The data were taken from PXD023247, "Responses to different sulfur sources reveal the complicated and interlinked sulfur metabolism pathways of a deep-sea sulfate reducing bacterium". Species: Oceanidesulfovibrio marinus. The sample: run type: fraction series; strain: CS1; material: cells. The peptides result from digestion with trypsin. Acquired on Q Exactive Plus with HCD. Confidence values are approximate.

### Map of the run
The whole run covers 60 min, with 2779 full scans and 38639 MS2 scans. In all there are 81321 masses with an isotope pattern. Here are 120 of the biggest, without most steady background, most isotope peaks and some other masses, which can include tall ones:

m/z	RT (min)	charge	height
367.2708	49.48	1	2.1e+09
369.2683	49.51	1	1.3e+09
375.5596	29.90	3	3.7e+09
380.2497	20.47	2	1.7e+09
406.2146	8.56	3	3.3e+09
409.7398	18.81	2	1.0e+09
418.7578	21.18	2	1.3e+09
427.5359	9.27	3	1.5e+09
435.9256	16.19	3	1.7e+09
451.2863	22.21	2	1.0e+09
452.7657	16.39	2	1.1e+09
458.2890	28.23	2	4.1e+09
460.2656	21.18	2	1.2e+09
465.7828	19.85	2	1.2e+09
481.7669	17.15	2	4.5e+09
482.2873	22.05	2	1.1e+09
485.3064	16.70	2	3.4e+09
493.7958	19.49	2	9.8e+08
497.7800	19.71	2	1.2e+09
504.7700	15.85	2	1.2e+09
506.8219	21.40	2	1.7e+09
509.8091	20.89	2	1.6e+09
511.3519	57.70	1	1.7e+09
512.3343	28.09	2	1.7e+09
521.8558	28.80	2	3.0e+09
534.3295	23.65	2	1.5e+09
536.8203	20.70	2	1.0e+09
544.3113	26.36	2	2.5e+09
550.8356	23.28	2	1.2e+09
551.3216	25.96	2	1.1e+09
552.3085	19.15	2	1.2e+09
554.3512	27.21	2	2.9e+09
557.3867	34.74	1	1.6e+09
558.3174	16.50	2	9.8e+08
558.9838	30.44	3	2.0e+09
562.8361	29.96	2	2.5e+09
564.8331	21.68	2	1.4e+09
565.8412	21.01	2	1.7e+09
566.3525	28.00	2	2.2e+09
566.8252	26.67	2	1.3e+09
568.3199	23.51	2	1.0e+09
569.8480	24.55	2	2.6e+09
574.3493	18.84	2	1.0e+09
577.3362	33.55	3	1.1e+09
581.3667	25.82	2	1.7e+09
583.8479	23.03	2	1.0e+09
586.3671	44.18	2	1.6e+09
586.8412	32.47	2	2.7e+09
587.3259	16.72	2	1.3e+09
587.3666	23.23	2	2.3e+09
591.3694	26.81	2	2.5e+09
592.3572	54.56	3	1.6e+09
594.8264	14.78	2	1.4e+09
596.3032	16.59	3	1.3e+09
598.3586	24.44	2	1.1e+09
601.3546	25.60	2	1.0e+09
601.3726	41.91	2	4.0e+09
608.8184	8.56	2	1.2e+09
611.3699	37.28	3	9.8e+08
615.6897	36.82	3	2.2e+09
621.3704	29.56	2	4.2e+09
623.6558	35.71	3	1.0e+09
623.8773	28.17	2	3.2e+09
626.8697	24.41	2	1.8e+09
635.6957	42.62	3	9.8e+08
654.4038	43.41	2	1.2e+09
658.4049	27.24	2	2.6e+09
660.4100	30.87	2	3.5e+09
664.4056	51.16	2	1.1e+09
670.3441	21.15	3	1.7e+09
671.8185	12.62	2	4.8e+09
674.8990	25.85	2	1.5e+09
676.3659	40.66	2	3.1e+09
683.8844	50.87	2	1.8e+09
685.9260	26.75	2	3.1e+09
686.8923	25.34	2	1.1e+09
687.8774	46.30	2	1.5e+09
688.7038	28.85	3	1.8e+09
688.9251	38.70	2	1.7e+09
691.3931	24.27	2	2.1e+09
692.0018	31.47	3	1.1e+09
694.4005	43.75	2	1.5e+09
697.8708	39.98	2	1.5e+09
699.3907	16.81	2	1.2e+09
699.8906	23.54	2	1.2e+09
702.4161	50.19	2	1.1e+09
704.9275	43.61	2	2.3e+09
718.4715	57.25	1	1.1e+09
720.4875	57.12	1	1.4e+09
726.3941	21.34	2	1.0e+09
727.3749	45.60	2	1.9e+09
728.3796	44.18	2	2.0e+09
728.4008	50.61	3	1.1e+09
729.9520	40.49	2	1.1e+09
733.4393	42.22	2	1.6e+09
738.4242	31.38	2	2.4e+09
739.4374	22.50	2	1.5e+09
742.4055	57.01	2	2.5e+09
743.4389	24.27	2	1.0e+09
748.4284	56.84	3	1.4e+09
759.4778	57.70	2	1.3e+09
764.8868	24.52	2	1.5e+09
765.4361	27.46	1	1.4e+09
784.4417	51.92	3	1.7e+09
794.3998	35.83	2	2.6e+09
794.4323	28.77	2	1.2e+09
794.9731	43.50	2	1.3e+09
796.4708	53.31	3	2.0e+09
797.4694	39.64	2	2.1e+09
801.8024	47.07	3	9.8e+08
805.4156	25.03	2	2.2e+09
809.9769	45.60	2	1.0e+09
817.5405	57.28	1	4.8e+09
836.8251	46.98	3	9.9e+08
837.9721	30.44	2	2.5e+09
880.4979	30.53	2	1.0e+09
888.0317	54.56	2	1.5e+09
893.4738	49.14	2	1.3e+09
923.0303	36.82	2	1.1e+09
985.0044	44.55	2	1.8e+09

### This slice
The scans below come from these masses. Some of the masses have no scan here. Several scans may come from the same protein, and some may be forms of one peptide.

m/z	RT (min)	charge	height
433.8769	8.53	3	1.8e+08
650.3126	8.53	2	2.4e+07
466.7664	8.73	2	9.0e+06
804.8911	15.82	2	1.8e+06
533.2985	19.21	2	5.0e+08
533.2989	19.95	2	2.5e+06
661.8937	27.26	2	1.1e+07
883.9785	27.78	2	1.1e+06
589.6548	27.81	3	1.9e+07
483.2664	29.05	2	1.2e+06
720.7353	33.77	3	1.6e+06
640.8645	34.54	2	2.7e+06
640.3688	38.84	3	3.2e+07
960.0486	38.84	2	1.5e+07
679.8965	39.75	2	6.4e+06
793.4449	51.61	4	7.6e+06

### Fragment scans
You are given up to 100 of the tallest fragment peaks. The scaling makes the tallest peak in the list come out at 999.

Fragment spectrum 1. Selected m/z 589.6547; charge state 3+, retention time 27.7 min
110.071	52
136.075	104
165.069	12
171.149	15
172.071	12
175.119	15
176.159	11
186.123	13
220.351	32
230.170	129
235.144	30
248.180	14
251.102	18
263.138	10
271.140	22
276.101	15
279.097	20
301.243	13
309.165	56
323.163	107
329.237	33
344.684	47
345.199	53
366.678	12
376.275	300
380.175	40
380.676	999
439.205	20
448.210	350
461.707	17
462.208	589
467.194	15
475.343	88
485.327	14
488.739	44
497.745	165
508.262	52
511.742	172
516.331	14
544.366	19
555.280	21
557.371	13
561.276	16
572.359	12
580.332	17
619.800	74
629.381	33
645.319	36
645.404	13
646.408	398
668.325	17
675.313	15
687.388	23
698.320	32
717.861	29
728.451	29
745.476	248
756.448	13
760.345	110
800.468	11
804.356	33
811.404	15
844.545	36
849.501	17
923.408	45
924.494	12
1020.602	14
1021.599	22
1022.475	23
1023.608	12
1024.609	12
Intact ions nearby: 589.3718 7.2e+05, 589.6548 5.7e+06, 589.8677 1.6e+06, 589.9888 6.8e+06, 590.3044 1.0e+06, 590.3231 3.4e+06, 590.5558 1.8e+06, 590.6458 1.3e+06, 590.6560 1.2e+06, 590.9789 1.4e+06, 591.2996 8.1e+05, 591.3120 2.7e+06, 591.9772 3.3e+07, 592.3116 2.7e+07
Top hit: [TMT6plex]-DYHDYVVGNVK[TMT6plex]
Certainty: 0.99
Alternatives: nothing close
Peaks accounted for: 376.28 y1, 475.34 y2, 646.41 y4, 745.48 y5, 844.55 y6, 345.20 b1, 508.26 b2, 645.32 b3, 323.16 b3^2, 760.35 b4, 380.68 b4^2, 923.41 b5, 462.21 b5^2, 1022.48 b6, 511.74 b6^2, 561.28 b7^2, 572.36 y3-17, 629.38 y4-17, 728.45 y5-17, 172.07 GN internal, 235.14 YV-28 internal, 251.10 DY-28 internal, 263.14 YV internal, 271.14 VGN internal, 279.10 DY internal, 110.07 H immonium, 136.08 Y immonium, 230.17 intact tag

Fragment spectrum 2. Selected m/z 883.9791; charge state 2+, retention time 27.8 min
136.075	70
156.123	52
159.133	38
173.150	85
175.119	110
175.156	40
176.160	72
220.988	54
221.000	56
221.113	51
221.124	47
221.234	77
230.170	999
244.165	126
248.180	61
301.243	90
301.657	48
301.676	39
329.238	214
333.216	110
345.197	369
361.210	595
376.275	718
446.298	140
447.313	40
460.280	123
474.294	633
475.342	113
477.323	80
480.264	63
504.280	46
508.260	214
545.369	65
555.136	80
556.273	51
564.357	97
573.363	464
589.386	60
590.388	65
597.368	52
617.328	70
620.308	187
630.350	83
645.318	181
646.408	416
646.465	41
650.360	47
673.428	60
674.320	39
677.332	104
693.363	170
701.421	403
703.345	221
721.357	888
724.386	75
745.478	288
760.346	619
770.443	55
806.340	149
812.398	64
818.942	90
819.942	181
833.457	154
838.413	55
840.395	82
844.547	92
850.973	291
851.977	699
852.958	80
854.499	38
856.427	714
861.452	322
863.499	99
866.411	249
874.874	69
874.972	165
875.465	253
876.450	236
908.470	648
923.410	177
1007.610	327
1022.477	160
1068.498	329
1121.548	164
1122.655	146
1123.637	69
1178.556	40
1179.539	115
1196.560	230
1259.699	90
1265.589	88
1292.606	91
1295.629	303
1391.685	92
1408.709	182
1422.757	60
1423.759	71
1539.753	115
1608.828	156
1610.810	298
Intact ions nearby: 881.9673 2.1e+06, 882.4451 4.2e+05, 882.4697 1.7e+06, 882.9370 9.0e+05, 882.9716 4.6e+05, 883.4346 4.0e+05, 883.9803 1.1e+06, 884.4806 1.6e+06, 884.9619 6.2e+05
The same neutral mass as scan 1, at another charge and at about the same time. The peaks in common include that scan's b4, b5, b6, y1, y2, y4, y5 and y6.
Top hit: [TMT6plex]-DYHDYVVGNVK[TMT6plex]
Certainty: 0.99
Alternatives: nothing close
Peaks accounted for: 376.28 y1, 475.34 y2, 589.39 y3, 646.41 y4, 745.48 y5, 844.55 y6, 1007.61 y7, 1259.70 y9, 630.35 y9^2, 1422.76 y10, 345.20 b1, 508.26 b2, 645.32 b3, 760.35 b4, 923.41 b5, 1022.48 b6, 1121.55 b7, 1178.56 b8, 1292.61 b9, 1391.69 b10, 480.26 a2, 617.33 a3, 874.97 parent-18^2, 875.47 parent-17^2, 136.08 Y immonium, 230.17 intact tag, 1423.76 y10 isotope

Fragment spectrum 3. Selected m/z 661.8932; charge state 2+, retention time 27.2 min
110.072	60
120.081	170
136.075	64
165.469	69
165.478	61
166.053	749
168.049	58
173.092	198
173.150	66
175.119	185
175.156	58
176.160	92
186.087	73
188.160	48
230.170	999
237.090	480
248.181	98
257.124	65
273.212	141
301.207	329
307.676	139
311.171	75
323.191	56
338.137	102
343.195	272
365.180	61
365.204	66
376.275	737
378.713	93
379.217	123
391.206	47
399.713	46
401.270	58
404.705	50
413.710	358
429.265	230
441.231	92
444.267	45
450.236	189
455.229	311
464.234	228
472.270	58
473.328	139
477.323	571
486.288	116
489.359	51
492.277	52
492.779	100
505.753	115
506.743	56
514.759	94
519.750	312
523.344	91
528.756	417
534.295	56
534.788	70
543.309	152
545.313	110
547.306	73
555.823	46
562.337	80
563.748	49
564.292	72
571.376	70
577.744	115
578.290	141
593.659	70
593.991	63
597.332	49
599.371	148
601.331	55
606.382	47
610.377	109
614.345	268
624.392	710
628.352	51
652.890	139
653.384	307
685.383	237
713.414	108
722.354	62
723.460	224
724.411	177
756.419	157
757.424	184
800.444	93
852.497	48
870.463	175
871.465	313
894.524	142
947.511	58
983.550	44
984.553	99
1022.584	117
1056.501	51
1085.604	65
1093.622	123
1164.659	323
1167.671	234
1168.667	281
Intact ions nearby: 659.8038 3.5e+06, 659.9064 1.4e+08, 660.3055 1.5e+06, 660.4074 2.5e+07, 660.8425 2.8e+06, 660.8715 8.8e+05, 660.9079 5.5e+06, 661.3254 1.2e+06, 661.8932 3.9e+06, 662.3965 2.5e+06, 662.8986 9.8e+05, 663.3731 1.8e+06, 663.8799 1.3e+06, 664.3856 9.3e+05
Top hit: [TMT6plex]-AQGINSFK[TMT6plex]
Certainty: 0.99
Alternatives: nothing close
Peaks accounted for: 376.28 y1, 523.34 y2, 610.38 y3, 894.52 y6, 1022.58 y7, 301.21 b1, 429.27 b2, 486.29 b3, 599.37 b4, 713.41 b5, 800.44 b6, 947.51 b7, 273.21 a1, 401.27 a2, 571.38 a4, 652.89 parent-18^2, 653.38 parent-17^2, 120.08 F immonium, 230.17 intact tag

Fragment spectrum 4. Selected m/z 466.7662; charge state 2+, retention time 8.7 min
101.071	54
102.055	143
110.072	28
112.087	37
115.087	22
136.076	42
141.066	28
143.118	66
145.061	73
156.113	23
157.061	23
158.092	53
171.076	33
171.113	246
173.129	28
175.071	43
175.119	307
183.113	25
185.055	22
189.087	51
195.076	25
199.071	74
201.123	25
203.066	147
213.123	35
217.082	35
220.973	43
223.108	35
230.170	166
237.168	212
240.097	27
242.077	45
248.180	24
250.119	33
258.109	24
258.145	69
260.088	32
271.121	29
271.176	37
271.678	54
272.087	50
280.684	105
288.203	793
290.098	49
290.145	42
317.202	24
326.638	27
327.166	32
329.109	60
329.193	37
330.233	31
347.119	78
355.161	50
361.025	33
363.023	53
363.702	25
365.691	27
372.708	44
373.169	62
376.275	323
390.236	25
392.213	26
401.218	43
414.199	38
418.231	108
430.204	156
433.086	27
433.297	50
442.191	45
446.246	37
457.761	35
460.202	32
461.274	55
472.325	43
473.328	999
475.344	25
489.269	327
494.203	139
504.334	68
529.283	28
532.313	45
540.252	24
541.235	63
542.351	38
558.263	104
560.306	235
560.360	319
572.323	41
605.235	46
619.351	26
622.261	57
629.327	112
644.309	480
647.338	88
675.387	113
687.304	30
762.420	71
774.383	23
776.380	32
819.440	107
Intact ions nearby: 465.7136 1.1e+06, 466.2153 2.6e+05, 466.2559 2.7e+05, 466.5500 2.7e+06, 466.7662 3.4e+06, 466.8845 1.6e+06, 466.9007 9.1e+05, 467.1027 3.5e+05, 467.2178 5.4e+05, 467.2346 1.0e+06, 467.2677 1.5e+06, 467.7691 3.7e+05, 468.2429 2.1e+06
Top hit: LGSDSPK[TMT6plex]
Certainty: 0.99
Alternatives: nothing close
Peaks accounted for: 376.28 y1, 473.33 y2, 560.36 y3, 675.39 y4, 762.42 y5, 819.44 y6, 171.11 b2, 258.15 b3, 373.17 b4, 460.20 b5, 542.35 y3-18, 329.19 y4-18^2, 372.71 y5-18^2, 401.22 y6-18^2, 355.16 b4-18, 442.19 b5-18, 143.12 a2, 457.76 parent-18^2, 242.08 GSD-18 internal, 260.09 GSD internal, 272.09 SDS-18 internal, 290.10 SDS internal, 347.12 GSDS internal, 230.17 intact tag

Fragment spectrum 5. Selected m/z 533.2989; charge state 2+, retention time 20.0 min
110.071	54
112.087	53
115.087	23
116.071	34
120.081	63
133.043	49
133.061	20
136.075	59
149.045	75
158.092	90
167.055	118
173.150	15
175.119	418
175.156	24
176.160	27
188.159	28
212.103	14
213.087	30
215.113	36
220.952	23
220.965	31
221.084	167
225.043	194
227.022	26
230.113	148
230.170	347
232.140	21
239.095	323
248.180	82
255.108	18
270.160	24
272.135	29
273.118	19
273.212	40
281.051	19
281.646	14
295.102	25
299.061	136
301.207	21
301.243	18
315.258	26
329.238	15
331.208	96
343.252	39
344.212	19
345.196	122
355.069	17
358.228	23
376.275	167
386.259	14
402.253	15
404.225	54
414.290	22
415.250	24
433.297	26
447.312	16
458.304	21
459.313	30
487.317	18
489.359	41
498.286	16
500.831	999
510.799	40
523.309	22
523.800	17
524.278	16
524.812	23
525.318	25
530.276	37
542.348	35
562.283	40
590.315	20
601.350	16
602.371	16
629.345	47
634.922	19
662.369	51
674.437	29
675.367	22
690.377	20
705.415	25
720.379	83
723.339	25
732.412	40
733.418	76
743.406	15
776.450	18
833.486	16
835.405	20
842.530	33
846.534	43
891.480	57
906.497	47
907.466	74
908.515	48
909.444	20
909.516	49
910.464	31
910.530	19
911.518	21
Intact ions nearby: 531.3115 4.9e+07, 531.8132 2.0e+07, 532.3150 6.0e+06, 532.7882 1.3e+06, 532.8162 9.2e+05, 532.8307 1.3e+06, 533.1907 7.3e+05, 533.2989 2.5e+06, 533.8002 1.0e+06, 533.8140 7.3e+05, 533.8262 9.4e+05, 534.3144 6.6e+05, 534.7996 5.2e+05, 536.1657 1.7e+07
Top hit: [TMT6plex]-LAQYADR
Certainty: 0.90
Alternatives: nothing close
Peaks accounted for: 175.12 y1, 723.34 y6, 343.25 b1, 414.29 b2, 542.35 b3, 705.42 b4, 776.45 b5, 891.48 b6, 158.09 y1-17, 272.14 y2-18, 273.12 y2-17, 525.32 b3-17, 315.26 a1, 112.09 R-17 immonium, 136.08 Y immonium, 230.17 intact tag

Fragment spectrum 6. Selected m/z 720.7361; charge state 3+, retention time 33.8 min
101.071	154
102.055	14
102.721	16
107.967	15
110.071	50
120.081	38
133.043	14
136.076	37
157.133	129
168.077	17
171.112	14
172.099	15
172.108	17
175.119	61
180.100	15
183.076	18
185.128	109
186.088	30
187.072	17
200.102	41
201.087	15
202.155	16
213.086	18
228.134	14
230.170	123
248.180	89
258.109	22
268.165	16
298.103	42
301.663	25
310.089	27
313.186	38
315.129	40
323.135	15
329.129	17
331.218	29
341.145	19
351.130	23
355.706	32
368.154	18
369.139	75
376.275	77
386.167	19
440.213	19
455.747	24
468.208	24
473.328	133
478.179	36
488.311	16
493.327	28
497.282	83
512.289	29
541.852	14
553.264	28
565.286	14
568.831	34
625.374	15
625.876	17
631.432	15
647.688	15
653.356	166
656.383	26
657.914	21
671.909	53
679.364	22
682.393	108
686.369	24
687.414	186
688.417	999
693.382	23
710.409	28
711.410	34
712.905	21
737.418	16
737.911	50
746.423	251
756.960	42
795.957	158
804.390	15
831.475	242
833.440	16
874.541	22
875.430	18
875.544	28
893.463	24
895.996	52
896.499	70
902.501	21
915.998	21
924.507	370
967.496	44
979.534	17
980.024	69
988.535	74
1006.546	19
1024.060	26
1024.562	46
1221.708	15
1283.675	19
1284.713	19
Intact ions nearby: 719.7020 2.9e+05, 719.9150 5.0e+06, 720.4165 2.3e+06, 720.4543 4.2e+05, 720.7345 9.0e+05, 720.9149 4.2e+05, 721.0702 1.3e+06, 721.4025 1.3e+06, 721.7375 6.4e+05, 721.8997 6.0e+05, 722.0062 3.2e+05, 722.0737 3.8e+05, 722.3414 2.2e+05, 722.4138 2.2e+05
Top hit: LAQGEAVQNLLIAEGRPPQR
Certainty: 0.99
Alternatives: nothing close
Peaks accounted for: 175.12 y1, 497.28 y4, 710.41 y6, 355.71 y6^2, 455.75 y8^2, 512.29 y9^2, 568.83 y10^2, 625.37 y11^2, 682.39 y12^2, 746.42 y13^2, 795.96 y14^2, 831.48 y15^2, 896.00 y16^2, 924.51 y17^2, 988.54 y18^2, 1024.06 y19^2, 185.13 b2, 313.19 b3, 693.38 y6-17, 737.42 y13-18^2, 737.91 y13-17^2, 916.00 y17-17^2, 979.53 y18-18^2, 980.02 y18-17^2, 553.26 b6-17, 157.13 a2, 258.11 GEA internal, 315.13 QGE internal, 386.17 AQGE internal, 101.07 Q immonium, 102.06 E immonium, 625.88 y11^2 isotope, 896.50 y16^2 isotope, 1024.56 y19^2 isotope

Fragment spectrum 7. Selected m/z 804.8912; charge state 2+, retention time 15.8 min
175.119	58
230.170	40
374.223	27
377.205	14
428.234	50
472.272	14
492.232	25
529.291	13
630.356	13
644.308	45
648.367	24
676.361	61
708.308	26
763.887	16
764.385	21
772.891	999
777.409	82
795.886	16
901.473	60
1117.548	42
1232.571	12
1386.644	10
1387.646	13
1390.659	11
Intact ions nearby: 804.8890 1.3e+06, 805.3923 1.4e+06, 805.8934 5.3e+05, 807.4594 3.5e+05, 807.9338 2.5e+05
Top hit: [TMT6plex]-M[Oxidation]DSEPSSPASSLR
Certainty: 0.90
Alternatives: nothing close
Peaks accounted for: 175.12 y1, 630.36 y6, 901.47 y9, 1117.55 y11, 1232.57 y12, 377.21 b1, 492.23 b2, 708.31 b4, 428.23 b2-64, 644.31 b4-64, 772.89 parent-64^2, 795.89 parent-18^2, 230.17 intact tag

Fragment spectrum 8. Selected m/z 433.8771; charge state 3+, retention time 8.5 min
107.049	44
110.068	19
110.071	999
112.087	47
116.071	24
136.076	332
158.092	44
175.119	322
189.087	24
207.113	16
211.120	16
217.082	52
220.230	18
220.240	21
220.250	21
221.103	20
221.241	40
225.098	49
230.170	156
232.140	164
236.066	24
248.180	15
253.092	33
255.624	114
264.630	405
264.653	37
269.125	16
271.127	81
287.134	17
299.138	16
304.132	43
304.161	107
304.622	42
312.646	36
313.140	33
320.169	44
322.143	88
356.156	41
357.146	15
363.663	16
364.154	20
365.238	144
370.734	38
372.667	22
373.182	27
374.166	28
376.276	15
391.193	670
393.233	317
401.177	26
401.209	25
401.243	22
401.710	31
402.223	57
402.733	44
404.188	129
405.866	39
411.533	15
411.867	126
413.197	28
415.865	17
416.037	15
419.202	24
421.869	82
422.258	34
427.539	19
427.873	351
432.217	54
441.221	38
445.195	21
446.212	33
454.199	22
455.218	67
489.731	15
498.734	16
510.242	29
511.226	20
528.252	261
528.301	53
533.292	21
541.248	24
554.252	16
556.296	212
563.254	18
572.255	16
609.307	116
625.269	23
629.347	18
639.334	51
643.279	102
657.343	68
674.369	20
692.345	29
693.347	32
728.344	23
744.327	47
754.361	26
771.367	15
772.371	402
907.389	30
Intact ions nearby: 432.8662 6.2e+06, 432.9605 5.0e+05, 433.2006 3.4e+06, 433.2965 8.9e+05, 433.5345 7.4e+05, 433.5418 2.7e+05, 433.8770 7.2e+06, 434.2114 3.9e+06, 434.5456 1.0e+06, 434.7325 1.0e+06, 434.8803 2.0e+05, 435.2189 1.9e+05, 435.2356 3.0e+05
Top hit: [TMT6plex]-YYTDHSER
Certainty: 0.99
Alternatives: nothing close
Peaks accounted for: 175.12 y1, 304.16 y2, 391.19 y3, 528.25 y4, 264.63 y4^2, 643.28 y5, 322.14 y5^2, 744.33 y6, 372.67 y6^2, 907.39 y7, 454.20 y7^2, 393.23 b1, 556.30 b2, 657.34 b3, 772.37 b4, 455.22 b5^2, 498.73 b6^2, 563.25 b7^2, 158.09 y1-17, 287.13 y2-17, 373.18 y3-18, 374.17 y3-17, 510.24 y4-18, 511.23 y4-17, 255.62 y4-18^2, 625.27 y5-18, 313.14 y5-18^2, 363.66 y6-18^2, 364.15 y6-17^2, 445.20 y7-18^2, 639.33 b3-18, 754.36 b4-18, 446.21 b5-18^2, 489.73 b6-18^2, 554.25 b7-18^2, 365.24 a1, 528.30 a2, 629.35 a3, 427.87 parent-18^3, 189.09 TD-28 internal, 217.08 TD internal, 225.10 HS internal, 253.09 DH internal, 110.07 H immonium, 112.09 R-17 immonium, 136.08 Y immonium, 230.17 intact tag

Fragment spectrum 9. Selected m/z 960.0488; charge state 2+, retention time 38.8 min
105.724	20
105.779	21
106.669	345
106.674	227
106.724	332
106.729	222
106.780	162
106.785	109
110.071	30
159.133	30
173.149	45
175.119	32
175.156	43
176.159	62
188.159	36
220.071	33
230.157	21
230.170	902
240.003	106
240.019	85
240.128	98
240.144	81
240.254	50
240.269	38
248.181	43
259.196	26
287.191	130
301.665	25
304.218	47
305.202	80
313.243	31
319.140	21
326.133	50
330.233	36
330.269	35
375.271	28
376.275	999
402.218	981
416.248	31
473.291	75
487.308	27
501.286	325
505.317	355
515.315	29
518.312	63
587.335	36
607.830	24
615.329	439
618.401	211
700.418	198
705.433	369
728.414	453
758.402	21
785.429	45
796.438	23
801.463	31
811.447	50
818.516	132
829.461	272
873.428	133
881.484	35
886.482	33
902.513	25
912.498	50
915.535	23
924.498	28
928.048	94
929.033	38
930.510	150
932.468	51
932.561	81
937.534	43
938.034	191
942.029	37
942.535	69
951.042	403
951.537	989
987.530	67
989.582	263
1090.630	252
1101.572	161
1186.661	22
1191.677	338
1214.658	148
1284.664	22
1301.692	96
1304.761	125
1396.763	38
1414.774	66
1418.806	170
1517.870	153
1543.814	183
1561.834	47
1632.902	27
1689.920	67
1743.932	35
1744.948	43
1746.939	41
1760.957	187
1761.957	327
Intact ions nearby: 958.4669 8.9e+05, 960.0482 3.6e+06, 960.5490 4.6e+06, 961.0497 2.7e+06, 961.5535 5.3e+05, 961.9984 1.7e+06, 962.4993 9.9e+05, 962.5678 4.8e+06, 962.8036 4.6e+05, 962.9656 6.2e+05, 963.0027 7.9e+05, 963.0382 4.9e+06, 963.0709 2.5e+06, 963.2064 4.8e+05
Top hit: [TMT6plex]-GDVNLTTGNLSLEK[TMT6plex]
Certainty: 0.99
Alternatives: nothing close
Peaks accounted for: 376.28 y1, 505.32 y2, 618.40 y3, 705.43 y4, 818.52 y5, 932.56 y6, 989.58 y7, 1090.63 y8, 1191.68 y9, 1304.76 y10, 1418.81 y11, 1517.87 y12, 1632.90 y13, 287.19 b1, 402.22 b2, 501.29 b3, 615.33 b4, 728.41 b5, 829.46 b6, 930.51 b7, 987.53 b8, 1101.57 b9, 1214.66 b10, 1301.69 b11, 1414.77 b12, 1543.81 b13, 487.31 y2-18, 915.54 y6-17, 587.34 y9-18^2, 811.45 b6-18, 912.50 b7-18, 1284.66 b11-17, 1396.76 b12-18, 259.20 a1, 473.29 a3, 700.42 a5, 801.46 a6, 902.51 a7, 1186.66 a10, 951.04 parent-18^2, 951.54 parent-17^2, 230.17 intact tag

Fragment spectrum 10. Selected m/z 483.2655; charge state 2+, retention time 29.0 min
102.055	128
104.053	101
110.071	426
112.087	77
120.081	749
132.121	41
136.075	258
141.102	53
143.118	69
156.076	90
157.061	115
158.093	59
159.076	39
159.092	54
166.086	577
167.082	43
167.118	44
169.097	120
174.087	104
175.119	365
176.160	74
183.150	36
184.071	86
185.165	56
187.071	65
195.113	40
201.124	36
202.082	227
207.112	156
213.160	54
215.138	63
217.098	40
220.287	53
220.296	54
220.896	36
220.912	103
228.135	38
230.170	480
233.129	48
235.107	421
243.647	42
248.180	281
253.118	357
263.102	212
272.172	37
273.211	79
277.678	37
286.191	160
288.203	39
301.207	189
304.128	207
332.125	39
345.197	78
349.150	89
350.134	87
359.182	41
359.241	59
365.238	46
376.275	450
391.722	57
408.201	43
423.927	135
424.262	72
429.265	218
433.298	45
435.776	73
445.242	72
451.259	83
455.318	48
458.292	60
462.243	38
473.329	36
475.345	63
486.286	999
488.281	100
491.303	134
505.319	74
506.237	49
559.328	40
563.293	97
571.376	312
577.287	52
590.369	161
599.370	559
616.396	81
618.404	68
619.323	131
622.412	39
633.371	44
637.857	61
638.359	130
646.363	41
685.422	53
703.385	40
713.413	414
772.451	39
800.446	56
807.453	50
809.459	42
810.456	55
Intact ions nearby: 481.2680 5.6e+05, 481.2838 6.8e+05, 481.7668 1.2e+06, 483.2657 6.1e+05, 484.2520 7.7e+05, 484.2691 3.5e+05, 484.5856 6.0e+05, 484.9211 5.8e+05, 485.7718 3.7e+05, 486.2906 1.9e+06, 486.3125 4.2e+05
Relative to scan 3, the neutral mass is about 357.26 Da lighter. Recurring here: that scan's b1, b2, b3, b4, b5 and b6. Shifted by that mass: that scan's y2 to 166.09 (y1 here), y3 to 253.12 (y2 here).
Top hit: [TMT6plex]-AQGINSF
Certainty: 0.99
Alternatives: nothing close
Peaks accounted for: 166.09 y1, 253.12 y2, 301.21 b1, 429.27 b2, 486.29 b3, 599.37 b4, 713.41 b5, 800.45 b6, 235.11 y2-18, 349.15 y3-18, 350.13 y3-17, 273.21 a1, 458.29 a3, 571.38 a4, 685.42 a5, 772.45 a6, 120.08 F immonium, 230.17 intact tag

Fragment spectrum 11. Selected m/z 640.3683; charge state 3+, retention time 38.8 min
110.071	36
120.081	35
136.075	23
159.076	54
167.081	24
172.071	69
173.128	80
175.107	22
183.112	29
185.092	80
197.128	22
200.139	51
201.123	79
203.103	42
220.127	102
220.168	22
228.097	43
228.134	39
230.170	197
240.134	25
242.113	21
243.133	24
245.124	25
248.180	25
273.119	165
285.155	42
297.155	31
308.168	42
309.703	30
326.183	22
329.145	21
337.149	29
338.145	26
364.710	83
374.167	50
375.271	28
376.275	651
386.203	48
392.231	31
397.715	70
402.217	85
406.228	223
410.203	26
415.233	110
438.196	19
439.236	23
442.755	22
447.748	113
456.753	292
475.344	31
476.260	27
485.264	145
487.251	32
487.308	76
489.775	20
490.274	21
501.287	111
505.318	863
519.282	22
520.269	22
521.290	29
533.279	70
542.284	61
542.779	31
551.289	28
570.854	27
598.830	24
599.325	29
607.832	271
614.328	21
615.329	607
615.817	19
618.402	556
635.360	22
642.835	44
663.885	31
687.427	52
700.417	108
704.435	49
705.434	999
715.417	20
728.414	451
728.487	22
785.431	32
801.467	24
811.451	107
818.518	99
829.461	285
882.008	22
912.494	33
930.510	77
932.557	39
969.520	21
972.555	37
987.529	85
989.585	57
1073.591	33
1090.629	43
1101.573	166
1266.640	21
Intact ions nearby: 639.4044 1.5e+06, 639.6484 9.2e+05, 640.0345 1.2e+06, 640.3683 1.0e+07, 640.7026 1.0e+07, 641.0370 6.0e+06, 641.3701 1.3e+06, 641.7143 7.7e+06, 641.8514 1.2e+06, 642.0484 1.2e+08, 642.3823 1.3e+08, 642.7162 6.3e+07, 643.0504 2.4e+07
Same neutral mass as scan 9, at another charge and at about the same time. The peaks in common include that scan's y1, y2, y3, y4, y5, y6, y7 and y8.
Top hit: [TMT6plex]-GDVNLTTGNLSLEK[TMT6plex]
Certainty: 0.99
Alternatives: nothing close
Peaks accounted for: 376.28 y1, 505.32 y2, 618.40 y3, 309.70 y3^2, 705.43 y4, 818.52 y5, 932.56 y6, 989.59 y7, 1090.63 y8, 402.22 b2, 501.29 b3, 615.33 b4, 728.41 b5, 829.46 b6, 930.51 b7, 987.53 b8, 1101.57 b9, 487.31 y2-18, 687.43 y4-18, 972.56 y7-17, 811.45 b6-18, 912.49 b7-18, 969.52 b8-18, 700.42 a5, 801.47 a6, 159.08 TG internal, 172.07 GN internal, 173.13 LS-28 internal, 175.11 TT-28 internal, 183.11 LS-18 internal, 185.09 TT-18 internal, 200.14 NL-28 internal, 201.12 LS internal, 203.10 TT internal, 228.13 NL internal, 243.13 LE internal, 273.12 TGN internal, 285.16 GNL internal, 329.15 DVN internal, 374.17 TTGN internal, 386.20 TGNL internal, 230.17 intact tag

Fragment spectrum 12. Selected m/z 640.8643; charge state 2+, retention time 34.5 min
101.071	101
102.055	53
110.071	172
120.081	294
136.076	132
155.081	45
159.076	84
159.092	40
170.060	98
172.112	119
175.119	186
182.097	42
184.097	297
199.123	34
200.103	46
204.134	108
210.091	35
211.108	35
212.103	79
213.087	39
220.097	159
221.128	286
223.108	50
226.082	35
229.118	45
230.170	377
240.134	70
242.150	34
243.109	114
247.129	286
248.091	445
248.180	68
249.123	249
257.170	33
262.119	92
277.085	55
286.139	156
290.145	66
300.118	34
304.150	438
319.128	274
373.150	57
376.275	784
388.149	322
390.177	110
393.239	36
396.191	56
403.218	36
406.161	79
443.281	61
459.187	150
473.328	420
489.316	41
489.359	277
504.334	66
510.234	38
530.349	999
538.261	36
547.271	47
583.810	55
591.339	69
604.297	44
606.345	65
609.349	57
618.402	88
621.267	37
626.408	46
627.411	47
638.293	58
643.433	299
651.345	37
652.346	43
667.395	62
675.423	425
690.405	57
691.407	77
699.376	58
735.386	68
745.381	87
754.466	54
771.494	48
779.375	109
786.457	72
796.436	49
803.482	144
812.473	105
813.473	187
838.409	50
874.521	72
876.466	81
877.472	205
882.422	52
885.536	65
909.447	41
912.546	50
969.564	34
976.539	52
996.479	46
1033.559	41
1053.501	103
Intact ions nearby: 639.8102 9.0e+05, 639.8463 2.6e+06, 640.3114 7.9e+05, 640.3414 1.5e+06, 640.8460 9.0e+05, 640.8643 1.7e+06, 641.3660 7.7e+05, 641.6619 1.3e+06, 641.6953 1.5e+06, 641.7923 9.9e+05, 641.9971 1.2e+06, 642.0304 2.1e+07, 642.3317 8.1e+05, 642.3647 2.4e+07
Top hit: TFFNQIGPK[TMT6plex]
Certainty: 0.99
Alternatives: nothing close
Peaks accounted for: 376.28 y1, 473.33 y2, 530.35 y3, 643.43 y4, 771.49 y5, 885.54 y6, 249.12 b2, 396.19 b3, 510.23 b4, 638.29 b5, 626.41 y4-17, 754.47 y5-17, 621.27 b5-17, 221.13 a2, 390.18 FNQ internal, 101.07 Q immonium, 120.08 F immonium, 230.17 intact tag

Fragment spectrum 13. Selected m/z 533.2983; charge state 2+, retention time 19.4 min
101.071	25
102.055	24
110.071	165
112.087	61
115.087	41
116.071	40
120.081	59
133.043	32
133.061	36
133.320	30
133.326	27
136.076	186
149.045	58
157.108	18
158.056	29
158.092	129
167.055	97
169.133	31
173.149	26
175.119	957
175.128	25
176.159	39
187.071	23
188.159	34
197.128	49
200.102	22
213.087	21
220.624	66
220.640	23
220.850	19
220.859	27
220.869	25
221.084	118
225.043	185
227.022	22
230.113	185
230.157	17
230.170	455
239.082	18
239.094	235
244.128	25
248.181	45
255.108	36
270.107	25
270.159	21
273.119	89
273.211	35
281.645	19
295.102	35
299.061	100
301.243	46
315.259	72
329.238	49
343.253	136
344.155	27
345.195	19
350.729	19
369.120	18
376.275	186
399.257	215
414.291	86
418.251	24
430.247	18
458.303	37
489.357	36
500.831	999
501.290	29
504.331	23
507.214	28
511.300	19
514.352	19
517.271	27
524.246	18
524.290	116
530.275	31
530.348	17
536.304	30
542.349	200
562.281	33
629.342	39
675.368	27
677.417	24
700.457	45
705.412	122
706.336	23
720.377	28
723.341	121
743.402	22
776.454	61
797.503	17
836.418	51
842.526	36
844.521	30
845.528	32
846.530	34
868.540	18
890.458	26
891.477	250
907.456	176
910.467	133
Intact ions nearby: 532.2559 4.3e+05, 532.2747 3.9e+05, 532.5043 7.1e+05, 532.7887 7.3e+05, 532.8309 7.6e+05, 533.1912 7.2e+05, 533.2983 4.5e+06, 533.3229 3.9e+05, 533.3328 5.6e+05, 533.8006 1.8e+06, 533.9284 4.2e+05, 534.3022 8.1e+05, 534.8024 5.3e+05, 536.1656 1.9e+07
The same precursor as scan 5. Shared peaks include scan 5's b1, b2, b3, b4, b5, b6, y1 and y6.
Top hit: [TMT6plex]-LAQYADR
Certainty: 0.98
Alternatives: nothing close
Peaks accounted for: 175.12 y1, 524.25 y4, 723.34 y6, 343.25 b1, 414.29 b2, 542.35 b3, 705.41 b4, 776.45 b5, 891.48 b6, 157.11 y1-18, 158.09 y1-17, 273.12 y2-17, 344.16 y3-17, 507.21 y4-17, 315.26 a1, 514.35 a3, 677.42 a4, 524.29 parent-18^2, 101.07 Q immonium, 112.09 R-17 immonium, 136.08 Y immonium, 230.17 intact tag

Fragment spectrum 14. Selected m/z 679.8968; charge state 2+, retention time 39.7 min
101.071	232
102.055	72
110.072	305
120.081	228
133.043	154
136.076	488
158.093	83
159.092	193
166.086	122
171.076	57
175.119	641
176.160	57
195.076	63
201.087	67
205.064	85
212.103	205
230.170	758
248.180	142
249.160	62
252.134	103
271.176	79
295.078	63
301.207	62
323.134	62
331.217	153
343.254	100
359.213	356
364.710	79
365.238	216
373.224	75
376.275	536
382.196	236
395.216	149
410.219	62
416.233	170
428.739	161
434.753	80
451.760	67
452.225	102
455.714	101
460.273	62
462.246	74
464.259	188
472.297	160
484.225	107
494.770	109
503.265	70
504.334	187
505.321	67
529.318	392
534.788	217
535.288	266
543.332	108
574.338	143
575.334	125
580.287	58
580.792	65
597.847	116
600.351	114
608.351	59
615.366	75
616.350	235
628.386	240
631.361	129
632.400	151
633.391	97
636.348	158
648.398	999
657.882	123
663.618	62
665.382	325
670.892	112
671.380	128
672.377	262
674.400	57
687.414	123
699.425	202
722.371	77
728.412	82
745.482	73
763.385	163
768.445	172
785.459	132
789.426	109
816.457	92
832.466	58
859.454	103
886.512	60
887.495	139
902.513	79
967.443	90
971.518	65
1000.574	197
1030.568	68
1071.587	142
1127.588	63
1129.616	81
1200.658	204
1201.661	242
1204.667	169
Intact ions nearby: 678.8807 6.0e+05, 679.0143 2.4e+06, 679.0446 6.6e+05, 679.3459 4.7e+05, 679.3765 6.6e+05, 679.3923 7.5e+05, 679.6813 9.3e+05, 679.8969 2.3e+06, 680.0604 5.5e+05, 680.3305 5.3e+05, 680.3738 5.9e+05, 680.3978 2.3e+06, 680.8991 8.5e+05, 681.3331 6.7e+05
Top hit: [TMT6plex]-ELAEITNAIR
Certainty: 0.99
Alternatives: nothing close
Peaks accounted for: 175.12 y1, 687.41 y6, 816.46 y7, 887.50 y8, 1000.57 y9, 359.21 b1, 472.30 b2, 543.33 b3, 672.38 b4, 785.46 b5, 886.51 b6, 1071.59 b8, 158.09 y1-17, 271.18 y2-17, 331.22 a1, 670.89 parent-18^2, 671.38 parent-17^2, 102.06 E immonium, 230.17 intact tag

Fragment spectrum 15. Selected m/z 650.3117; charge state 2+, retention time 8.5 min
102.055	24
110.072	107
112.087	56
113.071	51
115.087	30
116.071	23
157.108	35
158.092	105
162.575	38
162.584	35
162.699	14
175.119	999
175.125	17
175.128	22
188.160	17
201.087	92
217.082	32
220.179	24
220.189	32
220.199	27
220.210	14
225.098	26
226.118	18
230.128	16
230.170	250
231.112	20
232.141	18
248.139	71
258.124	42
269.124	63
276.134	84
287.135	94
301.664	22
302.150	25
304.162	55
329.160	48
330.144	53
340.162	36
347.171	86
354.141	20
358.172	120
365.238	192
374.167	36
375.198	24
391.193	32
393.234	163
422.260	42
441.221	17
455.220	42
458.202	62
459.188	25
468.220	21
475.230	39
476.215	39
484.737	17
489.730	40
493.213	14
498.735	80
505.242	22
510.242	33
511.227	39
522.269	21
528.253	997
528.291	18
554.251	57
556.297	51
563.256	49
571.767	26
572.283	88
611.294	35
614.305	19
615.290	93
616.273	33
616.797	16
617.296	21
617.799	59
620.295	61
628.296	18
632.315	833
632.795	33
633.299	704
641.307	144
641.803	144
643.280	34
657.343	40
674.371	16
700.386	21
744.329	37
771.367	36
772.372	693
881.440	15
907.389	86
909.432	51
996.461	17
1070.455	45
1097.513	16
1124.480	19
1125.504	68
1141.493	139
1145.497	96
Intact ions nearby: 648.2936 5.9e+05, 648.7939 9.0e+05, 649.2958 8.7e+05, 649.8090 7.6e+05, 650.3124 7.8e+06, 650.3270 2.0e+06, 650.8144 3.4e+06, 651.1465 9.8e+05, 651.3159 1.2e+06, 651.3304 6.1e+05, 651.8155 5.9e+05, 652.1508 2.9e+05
Same neutral mass as scan 8, in a different charge state and at about the same time. Recurring here: scan 8's b7^2, y1, y2, y3, y4, y5, y6 and y7.
Top hit: [TMT6plex]-YYTDHSER
Certainty: 0.99
Alternatives: nothing close
Peaks accounted for: 175.12 y1, 304.16 y2, 391.19 y3, 528.25 y4, 643.28 y5, 744.33 y6, 907.39 y7, 393.23 b1, 556.30 b2, 657.34 b3, 772.37 b4, 909.43 b5, 455.22 b5^2, 996.46 b6, 498.74 b6^2, 1125.50 b7, 563.26 b7^2, 157.11 y1-18, 158.09 y1-17, 287.14 y2-17, 374.17 y3-17, 510.24 y4-18, 511.23 y4-17, 489.73 b6-18^2, 554.25 b7-18^2, 365.24 a1, 881.44 a5, 1097.51 a7, 641.31 parent-18^2, 641.80 parent-17^2, 217.08 TD internal, 225.10 HS internal, 354.14 TDH internal, 102.06 E immonium, 110.07 H immonium, 112.09 R-17 immonium, 230.17 intact tag

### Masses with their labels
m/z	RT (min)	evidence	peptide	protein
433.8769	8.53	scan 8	[TMT6plex]-YYTDHSER	Radical SAM protein (A0ABX6NEE4)
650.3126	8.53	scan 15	[TMT6plex]-YYTDHSER	Radical SAM protein (A0ABX6NEE4)
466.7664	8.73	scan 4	LGSDSPK[TMT6plex]	DUF342 domain-containing protein (A0ABX6NFN3)
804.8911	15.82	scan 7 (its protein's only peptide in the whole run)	[TMT6plex]-M[Oxidation]DSEPSSPASSLR	tsaE (rests on one peptide)
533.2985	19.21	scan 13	[TMT6plex]-LAQYADR	Radical SAM protein (A0ABX6NEE4)
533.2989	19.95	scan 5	[TMT6plex]-LAQYADR	Radical SAM protein (A0ABX6NEE4)
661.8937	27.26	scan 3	[TMT6plex]-AQGINSFK[TMT6plex]	Radical SAM protein (A0ABX6NEE4)
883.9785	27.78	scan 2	[TMT6plex]-DYHDYVVGNVK[TMT6plex]	Radical SAM protein (A0ABX6NEE4)
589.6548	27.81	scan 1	[TMT6plex]-DYHDYVVGNVK[TMT6plex]	Radical SAM protein (A0ABX6NEE4)
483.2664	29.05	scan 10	[TMT6plex]-AQGINSF	Radical SAM protein (A0ABX6NEE4)
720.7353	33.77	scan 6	LAQGEAVQNLLIAEGRPPQR	DUF342 domain-containing protein (A0ABX6NFN3)
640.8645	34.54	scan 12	TFFNQIGPK[TMT6plex]	Radical SAM protein (A0ABX6NEE4)
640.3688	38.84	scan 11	[TMT6plex]-GDVNLTTGNLSLEK[TMT6plex]	DUF342 domain-containing protein (A0ABX6NFN3)
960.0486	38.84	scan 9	[TMT6plex]-GDVNLTTGNLSLEK[TMT6plex]	DUF342 domain-containing protein (A0ABX6NFN3)
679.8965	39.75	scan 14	[TMT6plex]-ELAEITNAIR	DUF342 domain-containing protein (A0ABX6NFN3)
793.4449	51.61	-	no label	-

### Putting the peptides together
- Scans 1, 2, 3, 5, 8, 10, 12, 13 and 15: 6 peptides of Radical SAM protein (E8L03_05555, A0ABX6NEE4). These scans cover residues 37-45, 151-157, 184-191, 322-329 and 355-365 of its 403 residues.
- Scans 4, 6, 9, 11 and 14: 4 peptides of DUF342 domain-containing protein (E8L03_05490, A0ABX6NFN3). These scans cover residues 106-125, 402-415, 571-577 and 604-613 of its 671 residues.